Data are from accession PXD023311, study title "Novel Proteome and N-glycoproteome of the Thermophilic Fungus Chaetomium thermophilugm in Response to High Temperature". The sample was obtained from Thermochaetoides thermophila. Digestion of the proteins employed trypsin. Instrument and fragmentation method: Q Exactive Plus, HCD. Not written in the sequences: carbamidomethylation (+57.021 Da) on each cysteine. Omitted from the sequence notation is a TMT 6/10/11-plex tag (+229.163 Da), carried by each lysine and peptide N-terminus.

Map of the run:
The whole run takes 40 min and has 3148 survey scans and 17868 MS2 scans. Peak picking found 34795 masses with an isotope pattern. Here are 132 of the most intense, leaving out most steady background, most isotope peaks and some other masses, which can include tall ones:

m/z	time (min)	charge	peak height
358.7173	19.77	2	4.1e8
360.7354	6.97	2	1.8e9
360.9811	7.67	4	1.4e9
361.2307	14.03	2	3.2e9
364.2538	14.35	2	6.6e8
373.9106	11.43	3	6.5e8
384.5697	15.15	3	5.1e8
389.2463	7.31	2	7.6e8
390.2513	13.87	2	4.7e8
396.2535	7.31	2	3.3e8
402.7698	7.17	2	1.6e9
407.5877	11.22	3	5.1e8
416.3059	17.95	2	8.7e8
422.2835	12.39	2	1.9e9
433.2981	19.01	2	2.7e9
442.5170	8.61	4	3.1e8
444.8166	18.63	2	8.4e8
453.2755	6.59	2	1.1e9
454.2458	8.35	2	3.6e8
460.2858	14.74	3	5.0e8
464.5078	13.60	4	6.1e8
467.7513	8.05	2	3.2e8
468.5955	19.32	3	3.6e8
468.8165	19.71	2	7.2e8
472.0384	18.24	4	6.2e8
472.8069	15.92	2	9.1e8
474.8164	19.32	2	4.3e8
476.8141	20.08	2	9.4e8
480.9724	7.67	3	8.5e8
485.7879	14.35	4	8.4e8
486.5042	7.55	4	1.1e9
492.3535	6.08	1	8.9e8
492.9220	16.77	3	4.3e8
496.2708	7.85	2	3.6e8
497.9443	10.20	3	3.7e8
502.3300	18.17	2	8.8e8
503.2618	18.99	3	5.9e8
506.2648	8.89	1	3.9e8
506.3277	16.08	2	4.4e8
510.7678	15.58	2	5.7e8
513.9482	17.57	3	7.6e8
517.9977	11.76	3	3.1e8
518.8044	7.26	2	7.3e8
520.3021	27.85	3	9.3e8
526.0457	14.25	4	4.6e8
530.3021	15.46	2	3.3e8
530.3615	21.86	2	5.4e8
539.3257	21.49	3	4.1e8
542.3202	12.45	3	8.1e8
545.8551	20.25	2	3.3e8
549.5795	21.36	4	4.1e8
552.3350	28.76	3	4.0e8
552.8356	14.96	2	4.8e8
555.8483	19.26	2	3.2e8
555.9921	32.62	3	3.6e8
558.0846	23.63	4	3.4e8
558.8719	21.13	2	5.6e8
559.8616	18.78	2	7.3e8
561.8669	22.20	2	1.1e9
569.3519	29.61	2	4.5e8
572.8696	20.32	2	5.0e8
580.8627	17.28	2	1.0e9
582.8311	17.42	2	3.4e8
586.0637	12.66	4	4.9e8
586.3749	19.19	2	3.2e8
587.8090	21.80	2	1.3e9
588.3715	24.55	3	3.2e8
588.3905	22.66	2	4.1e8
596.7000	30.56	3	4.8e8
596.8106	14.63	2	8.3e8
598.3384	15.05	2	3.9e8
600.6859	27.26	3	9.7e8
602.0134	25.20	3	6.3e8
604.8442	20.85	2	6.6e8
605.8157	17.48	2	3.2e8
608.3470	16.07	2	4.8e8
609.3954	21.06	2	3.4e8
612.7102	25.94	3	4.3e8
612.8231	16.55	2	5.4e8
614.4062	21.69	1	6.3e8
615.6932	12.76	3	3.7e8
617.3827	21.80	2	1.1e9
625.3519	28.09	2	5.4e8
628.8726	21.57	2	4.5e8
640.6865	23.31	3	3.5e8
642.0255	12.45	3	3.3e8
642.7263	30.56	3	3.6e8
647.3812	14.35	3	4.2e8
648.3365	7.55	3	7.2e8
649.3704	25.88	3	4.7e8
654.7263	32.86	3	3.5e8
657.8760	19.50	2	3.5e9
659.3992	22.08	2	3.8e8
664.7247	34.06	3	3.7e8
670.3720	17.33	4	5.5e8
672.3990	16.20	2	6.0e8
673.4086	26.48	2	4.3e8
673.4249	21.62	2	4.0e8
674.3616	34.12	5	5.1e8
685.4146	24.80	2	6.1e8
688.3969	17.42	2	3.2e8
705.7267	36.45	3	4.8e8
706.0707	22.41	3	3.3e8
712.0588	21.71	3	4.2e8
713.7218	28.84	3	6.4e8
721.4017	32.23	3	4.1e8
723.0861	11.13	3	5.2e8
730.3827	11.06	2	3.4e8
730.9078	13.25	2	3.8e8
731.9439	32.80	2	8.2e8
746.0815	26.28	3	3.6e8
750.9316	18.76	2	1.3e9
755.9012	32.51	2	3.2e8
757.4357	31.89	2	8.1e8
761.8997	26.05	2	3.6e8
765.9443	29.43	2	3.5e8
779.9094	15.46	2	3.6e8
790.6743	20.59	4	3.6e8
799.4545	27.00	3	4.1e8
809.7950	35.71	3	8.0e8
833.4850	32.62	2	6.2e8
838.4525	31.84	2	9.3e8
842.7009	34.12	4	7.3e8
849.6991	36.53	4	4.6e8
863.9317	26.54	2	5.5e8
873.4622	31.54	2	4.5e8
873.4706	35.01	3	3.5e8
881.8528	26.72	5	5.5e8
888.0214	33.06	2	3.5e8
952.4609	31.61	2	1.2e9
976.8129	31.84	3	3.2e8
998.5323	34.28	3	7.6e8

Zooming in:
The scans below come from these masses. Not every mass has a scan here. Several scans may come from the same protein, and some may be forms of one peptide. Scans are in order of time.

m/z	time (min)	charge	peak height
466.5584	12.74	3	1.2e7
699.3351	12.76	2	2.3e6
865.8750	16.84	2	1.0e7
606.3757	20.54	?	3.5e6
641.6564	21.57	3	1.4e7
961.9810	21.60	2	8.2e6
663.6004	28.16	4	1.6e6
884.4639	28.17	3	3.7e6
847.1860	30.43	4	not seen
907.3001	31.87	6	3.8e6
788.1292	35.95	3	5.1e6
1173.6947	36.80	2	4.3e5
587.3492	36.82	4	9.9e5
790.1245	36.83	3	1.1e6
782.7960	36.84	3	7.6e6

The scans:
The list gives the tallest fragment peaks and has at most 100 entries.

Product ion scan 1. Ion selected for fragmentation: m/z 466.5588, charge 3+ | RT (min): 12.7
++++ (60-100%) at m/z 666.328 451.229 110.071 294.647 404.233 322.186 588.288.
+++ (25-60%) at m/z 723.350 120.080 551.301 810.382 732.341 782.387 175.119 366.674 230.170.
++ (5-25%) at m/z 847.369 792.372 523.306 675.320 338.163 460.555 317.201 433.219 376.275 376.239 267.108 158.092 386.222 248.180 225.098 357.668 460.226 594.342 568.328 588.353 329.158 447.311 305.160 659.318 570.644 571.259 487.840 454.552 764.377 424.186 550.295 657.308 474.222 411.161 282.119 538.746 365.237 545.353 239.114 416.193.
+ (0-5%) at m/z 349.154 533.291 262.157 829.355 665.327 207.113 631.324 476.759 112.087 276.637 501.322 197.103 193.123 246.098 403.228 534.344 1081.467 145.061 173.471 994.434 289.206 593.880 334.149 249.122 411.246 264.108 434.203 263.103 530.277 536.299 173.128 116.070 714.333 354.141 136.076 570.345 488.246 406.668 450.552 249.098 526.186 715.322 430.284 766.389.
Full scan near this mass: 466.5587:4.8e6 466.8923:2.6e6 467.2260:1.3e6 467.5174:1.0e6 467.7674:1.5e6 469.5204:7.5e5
Potential peptides:
1) SSFDGSHEFR | 0.99
Protein: WSC domain-containing protein (CTHT_0037010, G0S7P0, Chaetomium thermophilum)
Peak annotations: 175.119 = y1, 322.186 = y2, 451.229 = y3, 588.288 = y4, 294.647 = y4²⁺, 675.320 = y5, 338.163 = y5²⁺, 732.341 = y6, 366.674 = y6²⁺, 847.369 = y7, 424.186 = y7²⁺, 994.434 = y8, 1081.467 = y9, 317.201 = b1, 404.233 = b2, 551.301 = b3, 666.328 = b4, 723.350 = b5, 810.382 = b6, 474.222 = b7²⁺, 538.746 = b8²⁺, 158.092 = y1-NH3, 305.160 = y2-NH3, 433.219 = y3-H2O, 434.203 = y3-NH3, 571.259 = y4-NH3, 657.308 = y5-H2O, 329.158 = y5-H2O²⁺, 714.333 = y6-H2O, 357.668 = y6-H2O²⁺, 829.355 = y7-H2O, 386.222 = b2-H2O, 533.291 = b3-H2O, 792.372 = b6-H2O, 289.206 = a1, 376.239 = a2, 523.306 = a3, 782.387 = a6, 460.555 = precursor-H2O³⁺, 145.061 = internal-GS, 197.103 = internal-SH-CO, 225.098 = internal-SH, 239.114 = internal-HE-CO, 249.098 = internal-HE-H2O, 263.103 = internal-FD, 264.108 = internal-GSH-H2O, 267.108 = internal-HE, 282.119 = internal-GSH, 354.141 = internal-SHE, 411.161 = internal-GSHE, 110.071 = immonium H, 112.087 = immonium R-NH3, 120.080 = immonium F, 230.170 = whole tag

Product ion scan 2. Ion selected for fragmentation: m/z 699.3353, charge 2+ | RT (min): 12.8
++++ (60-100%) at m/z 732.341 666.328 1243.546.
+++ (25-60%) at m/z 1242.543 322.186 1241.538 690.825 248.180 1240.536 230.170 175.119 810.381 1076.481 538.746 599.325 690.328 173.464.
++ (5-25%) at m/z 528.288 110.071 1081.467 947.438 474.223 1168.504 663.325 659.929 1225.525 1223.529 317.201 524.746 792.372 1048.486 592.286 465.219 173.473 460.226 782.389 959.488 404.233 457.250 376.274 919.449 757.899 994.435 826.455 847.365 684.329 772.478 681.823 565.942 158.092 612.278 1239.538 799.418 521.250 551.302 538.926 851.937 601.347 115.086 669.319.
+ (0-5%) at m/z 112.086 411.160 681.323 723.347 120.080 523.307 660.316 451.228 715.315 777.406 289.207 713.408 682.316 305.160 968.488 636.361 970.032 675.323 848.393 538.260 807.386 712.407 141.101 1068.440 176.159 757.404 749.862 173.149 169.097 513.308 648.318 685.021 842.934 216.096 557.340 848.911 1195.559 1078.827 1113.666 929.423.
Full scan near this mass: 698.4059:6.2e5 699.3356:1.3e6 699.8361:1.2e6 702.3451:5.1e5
The same neutral mass as scan 1, in a different charge state and at about the same time. The peaks in common include that scan's y1, y2, y3, y5, y6, y7, y8 and y9.
Potential peptides:
1) SSFDGSHEFR | 0.99
Protein: WSC domain-containing protein (CTHT_0037010, G0S7P0, Chaetomium thermophilum)
Peak annotations: 175.119 = y1, 322.186 = y2, 451.228 = y3, 675.323 = y5, 732.341 = y6, 847.365 = y7, 994.435 = y8, 1081.467 = y9, 317.201 = b1, 404.233 = b2, 551.302 = b3, 666.328 = b4, 723.347 = b5, 810.381 = b6, 947.438 = b7, 474.223 = b7²⁺, 1076.481 = b8, 538.746 = b8²⁺, 612.278 = b9²⁺, 158.092 = y1-NH3, 305.160 = y2-NH3, 715.315 = y6-NH3, 648.318 = b4-H2O, 792.372 = b6-H2O, 929.423 = b7-H2O, 465.219 = b7-H2O²⁺, 289.207 = a1, 523.307 = a3, 782.389 = a6, 919.449 = a7, 1048.486 = a8, 690.328 = precursor-H2O²⁺, 690.825 = precursor-NH3²⁺, 411.160 = internal-GSHE, 110.071 = immonium H, 112.086 = immonium R-NH3, 120.080 = immonium F, 230.170 = whole tag

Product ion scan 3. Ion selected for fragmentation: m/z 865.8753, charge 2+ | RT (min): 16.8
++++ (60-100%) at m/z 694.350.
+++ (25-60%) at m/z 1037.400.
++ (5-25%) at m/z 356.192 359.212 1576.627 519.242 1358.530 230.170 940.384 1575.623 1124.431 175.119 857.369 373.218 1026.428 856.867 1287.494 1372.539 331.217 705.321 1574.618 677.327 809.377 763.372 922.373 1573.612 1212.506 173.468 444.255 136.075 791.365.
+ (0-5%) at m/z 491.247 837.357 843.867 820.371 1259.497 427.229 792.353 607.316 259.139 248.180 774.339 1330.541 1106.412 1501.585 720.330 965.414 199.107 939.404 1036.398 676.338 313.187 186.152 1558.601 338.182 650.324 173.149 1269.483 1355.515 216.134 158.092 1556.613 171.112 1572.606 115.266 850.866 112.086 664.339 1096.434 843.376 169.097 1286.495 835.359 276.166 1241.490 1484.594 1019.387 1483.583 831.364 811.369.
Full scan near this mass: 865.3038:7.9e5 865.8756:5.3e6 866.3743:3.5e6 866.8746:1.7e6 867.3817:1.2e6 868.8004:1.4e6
Potential peptides:
1) ECWCGN[Deamidated]SYAPTR | 0.99
Protein: WSC domain-containing protein (CTHT_0037010, G0S7P0, Chaetomium thermophilum)
Peak annotations: 175.119 = y1, 276.166 = y2, 373.218 = y3, 444.255 = y4, 607.316 = y5, 694.350 = y6, 809.377 = y7, 1026.428 = y9, 1212.506 = y10, 1372.539 = y11, 359.212 = b1, 519.242 = b2, 705.321 = b3, 922.373 = b5, 1037.400 = b6, 1124.431 = b7, 1287.494 = b8, 1358.530 = b9, 158.092 = y1-NH3, 259.139 = y2-NH3, 356.192 = y3-NH3, 427.229 = y4-NH3, 676.338 = y6-H2O, 791.365 = y7-H2O, 792.353 = y7-NH3, 1355.515 = y11-NH3, 1019.387 = b6-H2O, 1106.412 = b7-H2O, 1269.483 = b8-H2O, 331.217 = a1, 491.247 = a2, 677.327 = a3, 1096.434 = a7, 1259.497 = a8, 1330.541 = a9, 856.867 = precursor-H2O²⁺, 857.369 = precursor-NH3²⁺, 169.097 = internal-AP, 171.112 = internal-PT-CO, 199.107 = internal-PT, 112.086 = immonium R-NH3, 136.075 = immonium Y, 230.170 = whole tag

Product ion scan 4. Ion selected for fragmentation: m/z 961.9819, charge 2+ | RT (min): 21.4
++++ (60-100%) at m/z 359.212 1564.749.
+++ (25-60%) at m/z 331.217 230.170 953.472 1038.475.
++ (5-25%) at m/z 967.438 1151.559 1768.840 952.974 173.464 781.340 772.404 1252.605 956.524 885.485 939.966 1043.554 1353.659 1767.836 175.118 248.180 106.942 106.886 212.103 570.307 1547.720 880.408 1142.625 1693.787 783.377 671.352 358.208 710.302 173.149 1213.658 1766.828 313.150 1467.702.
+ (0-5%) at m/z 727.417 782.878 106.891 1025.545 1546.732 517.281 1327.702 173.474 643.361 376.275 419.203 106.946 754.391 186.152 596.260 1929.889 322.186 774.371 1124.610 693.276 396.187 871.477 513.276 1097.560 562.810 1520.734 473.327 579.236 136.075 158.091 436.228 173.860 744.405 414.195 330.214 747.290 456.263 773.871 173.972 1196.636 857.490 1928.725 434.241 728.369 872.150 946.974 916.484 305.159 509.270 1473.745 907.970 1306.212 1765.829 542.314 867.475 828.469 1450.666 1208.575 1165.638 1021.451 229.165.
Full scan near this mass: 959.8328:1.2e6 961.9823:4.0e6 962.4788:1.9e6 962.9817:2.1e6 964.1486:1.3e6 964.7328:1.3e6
Potential peptides:
1) EPNTTLASVANCNFR | 0.99
Protein: WSC domain-containing protein (CTHT_0037010, G0S7P0, Chaetomium thermophilum)
Peak annotations: 175.118 = y1, 322.186 = y2, 436.228 = y3, 596.260 = y4, 710.302 = y5, 781.340 = y6, 880.408 = y7, 967.438 = y8, 1038.475 = y9, 1151.559 = y10, 1252.605 = y11, 1353.659 = y12, 1467.702 = y13, 1564.749 = y14, 782.878 = y14²⁺, 359.212 = b1, 456.263 = b2, 570.307 = b3, 671.352 = b4, 772.404 = b5, 885.485 = b6, 956.524 = b7, 1043.554 = b8, 1142.625 = b9, 1213.658 = b10, 1327.702 = b11, 158.091 = y1-NH3, 305.159 = y2-NH3, 419.203 = y3-NH3, 579.236 = y4-NH3, 693.276 = y5-NH3, 1021.451 = y9-NH3, 1450.666 = y13-NH3, 1546.732 = y14-H2O, 1547.720 = y14-NH3, 773.871 = y14-H2O²⁺, 774.371 = y14-NH3²⁺, 754.391 = b5-H2O, 867.475 = b6-H2O, 1025.545 = b8-H2O, 1124.610 = b9-H2O, 1196.636 = b10-NH3, 331.217 = a1, 542.314 = a3, 643.361 = a4, 744.405 = a5, 857.490 = a6, 952.974 = precursor-H2O²⁺, 953.472 = precursor-NH3²⁺, 212.103 = internal-PN, 313.150 = internal-PNT, 414.195 = internal-PNTT, 230.170 = whole tag, 783.377 = y14²⁺+i

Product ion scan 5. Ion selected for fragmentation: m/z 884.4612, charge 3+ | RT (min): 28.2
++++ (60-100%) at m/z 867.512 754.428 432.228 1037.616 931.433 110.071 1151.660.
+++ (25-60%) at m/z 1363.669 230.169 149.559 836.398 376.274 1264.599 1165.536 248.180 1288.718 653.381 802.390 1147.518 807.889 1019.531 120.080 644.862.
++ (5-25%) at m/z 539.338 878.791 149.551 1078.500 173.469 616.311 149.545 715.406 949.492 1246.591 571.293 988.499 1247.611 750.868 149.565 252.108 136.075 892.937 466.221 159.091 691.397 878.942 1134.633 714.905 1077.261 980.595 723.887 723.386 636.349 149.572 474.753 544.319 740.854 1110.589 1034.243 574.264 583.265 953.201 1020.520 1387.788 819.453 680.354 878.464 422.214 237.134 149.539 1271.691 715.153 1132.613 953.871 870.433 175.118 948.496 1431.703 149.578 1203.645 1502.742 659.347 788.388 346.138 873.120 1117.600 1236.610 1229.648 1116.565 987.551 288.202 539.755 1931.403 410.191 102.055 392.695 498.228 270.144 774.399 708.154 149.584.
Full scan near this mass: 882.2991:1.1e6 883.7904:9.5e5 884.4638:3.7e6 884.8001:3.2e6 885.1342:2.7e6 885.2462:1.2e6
Potential peptides:
1) SDPSWEFSVVHNGIITNYK | 0.99
Protein: glutamine--fructose-6-phosphate transaminase (isomerizing) (CTHT_0003740, G0RZP9, Chaetomium thermophilum)
Peak annotations: 376.274 = y1, 539.338 = y2, 653.381 = y3, 754.428 = y4, 867.512 = y5, 980.595 = y6, 1037.616 = y7, 1151.660 = y8, 1288.718 = y9, 644.862 = y9²⁺, 1387.788 = y10, 1110.589 = y17²⁺, 432.228 = b2, 616.311 = b4, 802.390 = b5, 931.433 = b6, 1078.500 = b7, 1165.536 = b8, 1264.599 = b9, 1363.669 = b10, 750.868 = b11²⁺, 807.889 = b12²⁺, 836.398 = b13²⁺, 892.937 = b14²⁺, 949.492 = b15²⁺, 636.349 = y3-NH3, 1134.633 = y8-NH3, 1271.691 = y9-NH3, 1147.518 = b8-H2O, 1246.591 = b9-H2O, 774.399 = a5, 1236.610 = a9, 878.464 = precursor-H2O³⁺, 878.791 = precursor-NH3³⁺, 237.134 = internal-VH, 252.108 = internal-HN, 422.214 = internal-HNGI, 102.055 = immonium E, 110.071 = immonium H, 120.080 = immonium F, 136.075 = immonium Y, 159.091 = immonium W, 230.169 = whole tag

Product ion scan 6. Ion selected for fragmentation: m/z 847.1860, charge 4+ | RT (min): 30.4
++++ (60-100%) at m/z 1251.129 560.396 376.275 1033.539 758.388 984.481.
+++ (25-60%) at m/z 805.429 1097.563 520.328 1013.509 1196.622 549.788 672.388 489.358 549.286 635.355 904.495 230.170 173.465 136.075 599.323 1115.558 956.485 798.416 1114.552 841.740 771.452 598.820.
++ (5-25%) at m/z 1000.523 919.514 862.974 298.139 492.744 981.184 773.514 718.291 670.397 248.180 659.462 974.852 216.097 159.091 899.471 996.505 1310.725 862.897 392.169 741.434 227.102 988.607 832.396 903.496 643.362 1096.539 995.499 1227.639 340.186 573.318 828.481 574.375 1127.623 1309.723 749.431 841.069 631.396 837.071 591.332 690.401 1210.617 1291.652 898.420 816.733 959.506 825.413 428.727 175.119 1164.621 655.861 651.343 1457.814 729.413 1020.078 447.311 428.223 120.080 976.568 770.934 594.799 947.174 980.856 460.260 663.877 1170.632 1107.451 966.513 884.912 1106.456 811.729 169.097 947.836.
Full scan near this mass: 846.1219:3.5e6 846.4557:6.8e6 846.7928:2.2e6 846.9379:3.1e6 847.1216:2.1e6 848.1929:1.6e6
Potential peptides:
1) VDFVDVEYSDENTALPAETASQNVALK picked at isotope +2 | 0.90
2) VDFVDVEYSDEN[Deamidated]TALPAETASQNVALK picked at isotope +1 | 0.05
The extra dalton could be deamidation or an isotope peak.
Protein: glutamine--fructose-6-phosphate transaminase (isomerizing) (CTHT_0003740, G0RZP9, Chaetomium thermophilum)
Peak annotations (top candidate): 376.275 = y1, 489.358 = y2, 560.396 = y3, 659.462 = y4, 773.514 = y5, 988.607 = y7, 1457.814 = y12, 729.413 = y12²⁺, 591.332 = b3, 690.401 = b4, 805.429 = b5, 904.495 = b6, 1033.539 = b7, 573.318 = b3-H2O, 672.388 = b4-H2O, 298.139 = internal-PAE, 120.080 = immonium F, 136.075 = immonium Y, 230.170 = whole tag

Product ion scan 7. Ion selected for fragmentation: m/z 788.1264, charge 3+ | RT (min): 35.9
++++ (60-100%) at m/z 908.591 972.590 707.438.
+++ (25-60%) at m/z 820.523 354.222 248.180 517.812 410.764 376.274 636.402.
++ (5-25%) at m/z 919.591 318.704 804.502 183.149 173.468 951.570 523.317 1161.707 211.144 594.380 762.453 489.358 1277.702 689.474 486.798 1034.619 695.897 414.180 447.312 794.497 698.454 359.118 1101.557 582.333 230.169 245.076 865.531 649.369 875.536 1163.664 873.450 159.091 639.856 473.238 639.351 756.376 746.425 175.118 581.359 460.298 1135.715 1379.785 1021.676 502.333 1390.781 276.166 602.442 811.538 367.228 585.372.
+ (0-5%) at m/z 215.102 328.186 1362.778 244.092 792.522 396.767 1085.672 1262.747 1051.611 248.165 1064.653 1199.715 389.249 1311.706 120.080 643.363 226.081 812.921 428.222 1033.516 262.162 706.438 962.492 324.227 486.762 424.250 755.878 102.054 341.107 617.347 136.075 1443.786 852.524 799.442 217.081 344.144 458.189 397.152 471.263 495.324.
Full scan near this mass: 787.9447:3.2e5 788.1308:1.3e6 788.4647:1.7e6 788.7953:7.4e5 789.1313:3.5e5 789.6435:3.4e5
Potential peptides:
1) HGVLALVDENLPIIM[Oxidation]ILTR | 0.99
Protein: glutamine--fructose-6-phosphate transaminase (isomerizing) (CTHT_0003740, G0RZP9, Chaetomium thermophilum)
Peak annotations: 175.118 = y1, 276.166 = y2, 389.249 = y3, 502.333 = y4, 649.369 = y5, 762.453 = y6, 875.536 = y7, 972.590 = y8, 486.798 = y8²⁺, 1085.672 = y9, 1199.715 = y10, 1443.786 = y12, 367.228 = b1, 424.250 = b2, 523.317 = b3, 262.162 = b3²⁺, 636.402 = b4, 318.704 = b4²⁺, 707.438 = b5, 354.222 = b5²⁺, 820.523 = b6, 410.764 = b6²⁺, 919.591 = b7, 460.298 = b7²⁺, 1034.619 = b8, 517.812 = b8²⁺, 1163.664 = b9, 582.333 = b9²⁺, 1277.702 = b10, 639.351 = b10²⁺, 1390.781 = b11, 695.897 = b11²⁺, 585.372 = y5-CH4SO, 698.454 = y6-CH4SO, 811.538 = y7-CH4SO, 908.591 = y8-CH4SO, 1021.676 = y9-CH4SO, 1135.715 = y10-CH4SO, 1379.785 = y12-CH4SO, 495.324 = a3, 792.522 = a6, 183.149 = internal-LP-CO, 211.144 = internal-LP, 215.102 = internal-VD, 217.081 = internal-DE-CO, 226.081 = internal-EN-H2O, 244.092 = internal-EN, 245.076 = internal-DE, 324.227 = internal-LPI, 328.186 = internal-LVD, 341.107 = internal-DEN-H2O, 344.144 = internal-VDE, 359.118 = internal-DEN, 458.189 = internal-VDEN, 471.263 = internal-PIIM[Oxidation], 102.054 = immonium E, 230.169 = whole tag, 639.856 = b10²⁺+i

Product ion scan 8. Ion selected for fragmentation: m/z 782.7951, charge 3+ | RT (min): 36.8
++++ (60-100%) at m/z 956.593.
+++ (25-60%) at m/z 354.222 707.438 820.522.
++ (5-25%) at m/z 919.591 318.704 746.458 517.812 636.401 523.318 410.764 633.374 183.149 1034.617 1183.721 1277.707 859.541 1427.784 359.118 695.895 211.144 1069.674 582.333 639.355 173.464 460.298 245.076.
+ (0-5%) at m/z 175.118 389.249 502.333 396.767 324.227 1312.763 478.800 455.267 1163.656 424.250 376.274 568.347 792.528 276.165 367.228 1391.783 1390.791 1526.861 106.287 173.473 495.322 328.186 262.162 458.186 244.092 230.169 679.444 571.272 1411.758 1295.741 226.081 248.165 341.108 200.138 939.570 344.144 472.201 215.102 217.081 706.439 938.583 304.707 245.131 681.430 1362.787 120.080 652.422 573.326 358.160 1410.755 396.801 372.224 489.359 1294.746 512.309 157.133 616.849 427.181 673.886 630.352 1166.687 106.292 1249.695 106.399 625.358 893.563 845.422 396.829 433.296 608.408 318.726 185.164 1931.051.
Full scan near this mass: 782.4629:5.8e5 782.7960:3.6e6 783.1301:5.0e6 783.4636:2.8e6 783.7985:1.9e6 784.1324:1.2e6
Relative to scan 7, the neutral mass is about 15.99 Da lighter. Shared peaks include that scan's b10, b10²⁺, b11, b11²⁺, y1, y2, y3 and y4. Moved by the same mass, divided by the ion's charge: scan 7's y5 to 633.374, y6 to 746.458, y7 to 859.541, y8 to 956.593, y8²⁺ to 478.800.
Potential peptides:
1) HGVLALVDENLPIIMILTR | 0.99
Protein: glutamine--fructose-6-phosphate transaminase (isomerizing) (CTHT_0003740, G0RZP9, Chaetomium thermophilum)
Peak annotations: 175.118 = y1, 276.165 = y2, 389.249 = y3, 502.333 = y4, 633.374 = y5, 746.458 = y6, 859.541 = y7, 956.593 = y8, 478.800 = y8²⁺, 1069.674 = y9, 1183.721 = y10, 1312.763 = y11, 1427.784 = y12, 1526.861 = y13, 367.228 = b1, 424.250 = b2, 523.318 = b3, 262.162 = b3²⁺, 636.401 = b4, 318.704 = b4²⁺, 707.438 = b5, 354.222 = b5²⁺, 820.522 = b6, 410.764 = b6²⁺, 919.591 = b7, 460.298 = b7²⁺, 1034.617 = b8, 517.812 = b8²⁺, 1163.656 = b9, 582.333 = b9²⁺, 1277.707 = b10, 639.355 = b10²⁺, 1390.791 = b11, 695.895 = b11²⁺, 372.224 = y3-NH3, 938.583 = y8-H2O, 939.570 = y8-NH3, 1166.687 = y10-NH3, 1294.746 = y11-H2O, 1295.741 = y11-NH3, 1410.755 = y12-NH3, 573.326 = b9-H2O²⁺, 630.352 = b10-H2O²⁺, 495.322 = a3, 608.408 = a4, 679.444 = a5, 792.528 = a6, 1362.787 = a11, 183.149 = internal-LP-CO, 211.144 = internal-LP, 215.102 = internal-VD, 217.081 = internal-DE-CO, 226.081 = internal-EN-H2O, 244.092 = internal-EN, 245.076 = internal-DE, 245.131 = internal-IM, 324.227 = internal-LPI, 328.186 = internal-LVD, 341.108 = internal-DEN-H2O, 344.144 = internal-VDE, 359.118 = internal-DEN, 455.267 = internal-PIIM, 458.186 = internal-VDEN, 472.201 = internal-DENL, 568.347 = internal-PIIMI, 681.430 = internal-PIIMIL, 230.169 = whole tag, 1391.783 = b11+i, 1411.758 = y12-NH3+i

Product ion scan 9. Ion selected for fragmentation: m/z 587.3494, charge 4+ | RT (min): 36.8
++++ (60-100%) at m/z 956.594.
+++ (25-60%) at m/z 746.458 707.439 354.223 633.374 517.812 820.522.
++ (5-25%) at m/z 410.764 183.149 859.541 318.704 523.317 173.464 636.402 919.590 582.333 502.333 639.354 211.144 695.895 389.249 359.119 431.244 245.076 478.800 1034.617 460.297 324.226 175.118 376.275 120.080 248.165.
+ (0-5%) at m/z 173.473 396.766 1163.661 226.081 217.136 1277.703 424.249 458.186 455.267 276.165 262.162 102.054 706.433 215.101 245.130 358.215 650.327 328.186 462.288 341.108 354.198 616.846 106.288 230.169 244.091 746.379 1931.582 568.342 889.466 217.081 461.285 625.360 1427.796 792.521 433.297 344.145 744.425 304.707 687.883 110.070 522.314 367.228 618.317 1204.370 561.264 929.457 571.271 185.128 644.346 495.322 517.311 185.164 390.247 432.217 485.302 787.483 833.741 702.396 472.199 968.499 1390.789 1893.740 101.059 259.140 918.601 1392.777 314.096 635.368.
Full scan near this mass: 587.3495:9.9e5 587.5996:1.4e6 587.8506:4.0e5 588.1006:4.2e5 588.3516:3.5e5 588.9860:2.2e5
The same neutral mass as scan 8, at another charge and at about the same time. The peaks in common include scan 8's y3, y4, y5, y6, y7, y8, y8²⁺ and y12.
Potential peptides:
1) HGVLALVDENLPIIMILTR | 0.99
Protein: glutamine--fructose-6-phosphate transaminase (isomerizing) (CTHT_0003740, G0RZP9, Chaetomium thermophilum)
Peak annotations: 175.118 = y1, 276.165 = y2, 389.249 = y3, 502.333 = y4, 633.374 = y5, 746.458 = y6, 859.541 = y7, 956.594 = y8, 478.800 = y8²⁺, 1427.796 = y12, 367.228 = b1, 424.249 = b2, 523.317 = b3, 262.162 = b3²⁺, 636.402 = b4, 318.704 = b4²⁺, 707.439 = b5, 354.223 = b5²⁺, 820.522 = b6, 410.764 = b6²⁺, 919.590 = b7, 460.297 = b7²⁺, 1034.617 = b8, 517.812 = b8²⁺, 1163.661 = b9, 582.333 = b9²⁺, 1277.703 = b10, 639.354 = b10²⁺, 1390.789 = b11, 695.895 = b11²⁺, 744.425 = b12²⁺, 259.140 = y2-NH3, 485.302 = y4-NH3, 495.322 = a3, 792.521 = a6, 183.149 = internal-LP-CO, 185.128 = internal-LA, 211.144 = internal-LP, 215.101 = internal-VD, 217.081 = internal-DE-CO, 217.136 = internal-IM-CO, 226.081 = internal-EN-H2O, 244.091 = internal-EN, 245.076 = internal-DE, 245.130 = internal-IM, 324.226 = internal-LPI, 328.186 = internal-LVD, 341.108 = internal-DEN-H2O, 344.145 = internal-VDE, 358.215 = internal-IIM, 359.119 = internal-DEN, 455.267 = internal-PIIM, 458.186 = internal-VDEN, 472.199 = internal-DENL, 102.054 = immonium E, 110.070 = immonium H, 230.169 = whole tag

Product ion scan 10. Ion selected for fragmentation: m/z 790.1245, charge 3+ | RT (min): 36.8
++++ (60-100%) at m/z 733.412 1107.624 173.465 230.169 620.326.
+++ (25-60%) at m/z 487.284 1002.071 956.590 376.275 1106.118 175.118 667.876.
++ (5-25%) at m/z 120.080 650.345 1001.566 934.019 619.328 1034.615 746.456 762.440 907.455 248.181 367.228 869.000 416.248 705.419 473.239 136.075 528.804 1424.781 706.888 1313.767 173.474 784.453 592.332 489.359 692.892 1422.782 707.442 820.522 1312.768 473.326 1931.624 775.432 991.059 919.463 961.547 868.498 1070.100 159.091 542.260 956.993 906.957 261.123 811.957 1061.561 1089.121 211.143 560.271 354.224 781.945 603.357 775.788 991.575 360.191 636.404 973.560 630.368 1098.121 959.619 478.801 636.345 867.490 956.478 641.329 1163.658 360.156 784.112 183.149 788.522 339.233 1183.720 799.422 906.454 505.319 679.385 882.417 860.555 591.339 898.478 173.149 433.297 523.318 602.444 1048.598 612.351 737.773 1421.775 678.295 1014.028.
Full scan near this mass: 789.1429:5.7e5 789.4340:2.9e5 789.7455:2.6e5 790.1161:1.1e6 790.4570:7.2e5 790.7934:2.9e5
Relative to scan 9, the neutral mass is about 21.98 Da heavier. Recurring here: scan 9's b5, b5²⁺, b6, b8, y1, y6, y8 and y8²⁺. Moved by the same mass, divided by the ion's charge: that scan's b10²⁺ to 650.345, b11²⁺ to 706.888.
Potential peptides:
1) HGVLALVDENLPIIMILTR with a sodium ion in place of a proton (+21.982 Da) (unlocalised) | 0.90
Protein: glutamine--fructose-6-phosphate transaminase (isomerizing) (CTHT_0003740, G0RZP9, Chaetomium thermophilum)
Peak annotations: 175.118 = y1, 746.456 = y6, 956.590 = y8, 478.801 = y8²⁺, 1183.720 = y10, 667.876 = y11²⁺, 1001.566 = y18²⁺, 367.228 = b1, 523.318 = b3, 636.404 = b4, 707.442 = b5, 354.224 = b5²⁺, 820.522 = b6, 1034.615 = b8, 650.345 = b10²⁺, 706.888 = b11²⁺, 811.957 = b13²⁺, 868.498 = b14²⁺, 934.019 = b15²⁺, 1089.121 = b18-NH3²⁺, 339.233 = a1, 784.112 = precursor-H2O³⁺, 784.453 = precursor-NH3³⁺, 230.169 = whole tag, 869.000 = b14²⁺+i, 1002.071 = y18²⁺+i

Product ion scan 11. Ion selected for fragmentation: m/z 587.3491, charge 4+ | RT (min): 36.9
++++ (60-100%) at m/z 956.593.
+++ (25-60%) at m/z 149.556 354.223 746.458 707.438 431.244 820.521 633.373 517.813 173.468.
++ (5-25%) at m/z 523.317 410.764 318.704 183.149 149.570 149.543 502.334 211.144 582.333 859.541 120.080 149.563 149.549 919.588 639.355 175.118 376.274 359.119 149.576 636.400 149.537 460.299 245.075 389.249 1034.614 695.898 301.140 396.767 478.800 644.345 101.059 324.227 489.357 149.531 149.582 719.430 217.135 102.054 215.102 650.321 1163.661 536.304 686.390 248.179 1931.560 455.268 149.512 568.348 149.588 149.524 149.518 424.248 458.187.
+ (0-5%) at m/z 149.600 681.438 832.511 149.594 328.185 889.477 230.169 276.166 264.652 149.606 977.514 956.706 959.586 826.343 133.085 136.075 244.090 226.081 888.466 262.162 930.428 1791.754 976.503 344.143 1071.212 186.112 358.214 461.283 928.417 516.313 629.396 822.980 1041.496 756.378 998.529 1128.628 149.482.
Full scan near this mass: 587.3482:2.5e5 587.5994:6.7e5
Same precursor as scan 9 and at about the same time. The peaks in common include that scan's y2, y3, y4, y5, y6, y7, y8 and y8²⁺.
Potential peptides:
1) HGVLALVDENLPIIMILTR | 0.99
Protein: glutamine--fructose-6-phosphate transaminase (isomerizing) (CTHT_0003740, G0RZP9, Chaetomium thermophilum)
Peak annotations: 175.118 = y1, 276.166 = y2, 389.249 = y3, 502.334 = y4, 633.373 = y5, 746.458 = y6, 859.541 = y7, 956.593 = y8, 478.800 = y8²⁺, 424.248 = b2, 523.317 = b3, 262.162 = b3²⁺, 636.400 = b4, 318.704 = b4²⁺, 707.438 = b5, 354.223 = b5²⁺, 820.521 = b6, 410.764 = b6²⁺, 919.588 = b7, 460.299 = b7²⁺, 1034.614 = b8, 517.813 = b8²⁺, 1163.661 = b9, 582.333 = b9²⁺, 639.355 = b10²⁺, 695.898 = b11²⁺, 183.149 = internal-LP-CO, 211.144 = internal-LP, 215.102 = internal-VD, 226.081 = internal-EN-H2O, 244.090 = internal-EN, 245.075 = internal-DE, 324.227 = internal-LPI, 328.185 = internal-LVD, 344.143 = internal-VDE, 358.214 = internal-IIM, 359.119 = internal-DEN, 455.268 = internal-PIIM, 458.187 = internal-VDEN, 568.348 = internal-PIIMI, 681.438 = internal-PIIMIL, 102.054 = immonium E, 230.169 = whole tag

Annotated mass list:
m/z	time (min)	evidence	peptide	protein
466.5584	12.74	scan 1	SSFDGSHEFR	WSC domain-containing protein (G0S7P0)
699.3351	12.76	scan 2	SSFDGSHEFR	WSC domain-containing protein (G0S7P0)
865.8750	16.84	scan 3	ECWCGN[Deamidated]SYAPTR	WSC domain-containing protein (G0S7P0)
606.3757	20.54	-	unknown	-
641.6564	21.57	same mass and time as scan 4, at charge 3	EPNTTLASVANCNFR	WSC domain-containing protein (G0S7P0)
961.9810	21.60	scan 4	EPNTTLASVANCNFR	WSC domain-containing protein (G0S7P0)
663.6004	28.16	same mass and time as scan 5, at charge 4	SDPSWEFSVVHNGIITNYK	glutamine--fructose-6-phosphate transaminase (isomerizing) (G0RZP9)
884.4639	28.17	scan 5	SDPSWEFSVVHNGIITNYK	glutamine--fructose-6-phosphate transaminase (isomerizing) (G0RZP9)
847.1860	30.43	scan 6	VDFVDVEYSDENTALPAETASQNVALK picked at isotope +2	glutamine--fructose-6-phosphate transaminase (isomerizing) (G0RZP9)
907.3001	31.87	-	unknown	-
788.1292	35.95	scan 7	HGVLALVDENLPIIM[Oxidation]ILTR	glutamine--fructose-6-phosphate transaminase (isomerizing) (G0RZP9)
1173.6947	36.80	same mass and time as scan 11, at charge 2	HGVLALVDENLPIIMILTR	glutamine--fructose-6-phosphate transaminase (isomerizing) (G0RZP9)
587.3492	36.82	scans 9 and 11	HGVLALVDENLPIIMILTR	glutamine--fructose-6-phosphate transaminase (isomerizing) (G0RZP9)
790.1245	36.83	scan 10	HGVLALVDENLPIIMILTR plus a sodium ion in place of a proton (+21.982 Da), site not determined	glutamine--fructose-6-phosphate transaminase (isomerizing) (G0RZP9)
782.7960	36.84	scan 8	HGVLALVDENLPIIMILTR	glutamine--fructose-6-phosphate transaminase (isomerizing) (G0RZP9)

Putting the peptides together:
- Scans 1, 2, 3 and 4: 3 peptides of WSC domain-containing protein (CTHT_0037010, G0S7P0, Chaetomium thermophilum). These scans cover residues 155-164 and 291-317 of its 350 residues.
- Scans 5, 6, 7, 8, 9, 10 and 11: 3 peptides of glutamine--fructose-6-phosphate transaminase (isomerizing) (CTHT_0003740, G0RZP9, Chaetomium thermophilum). These scans cover residues 153-171, 258-284 and 648-666 of its 752 residues.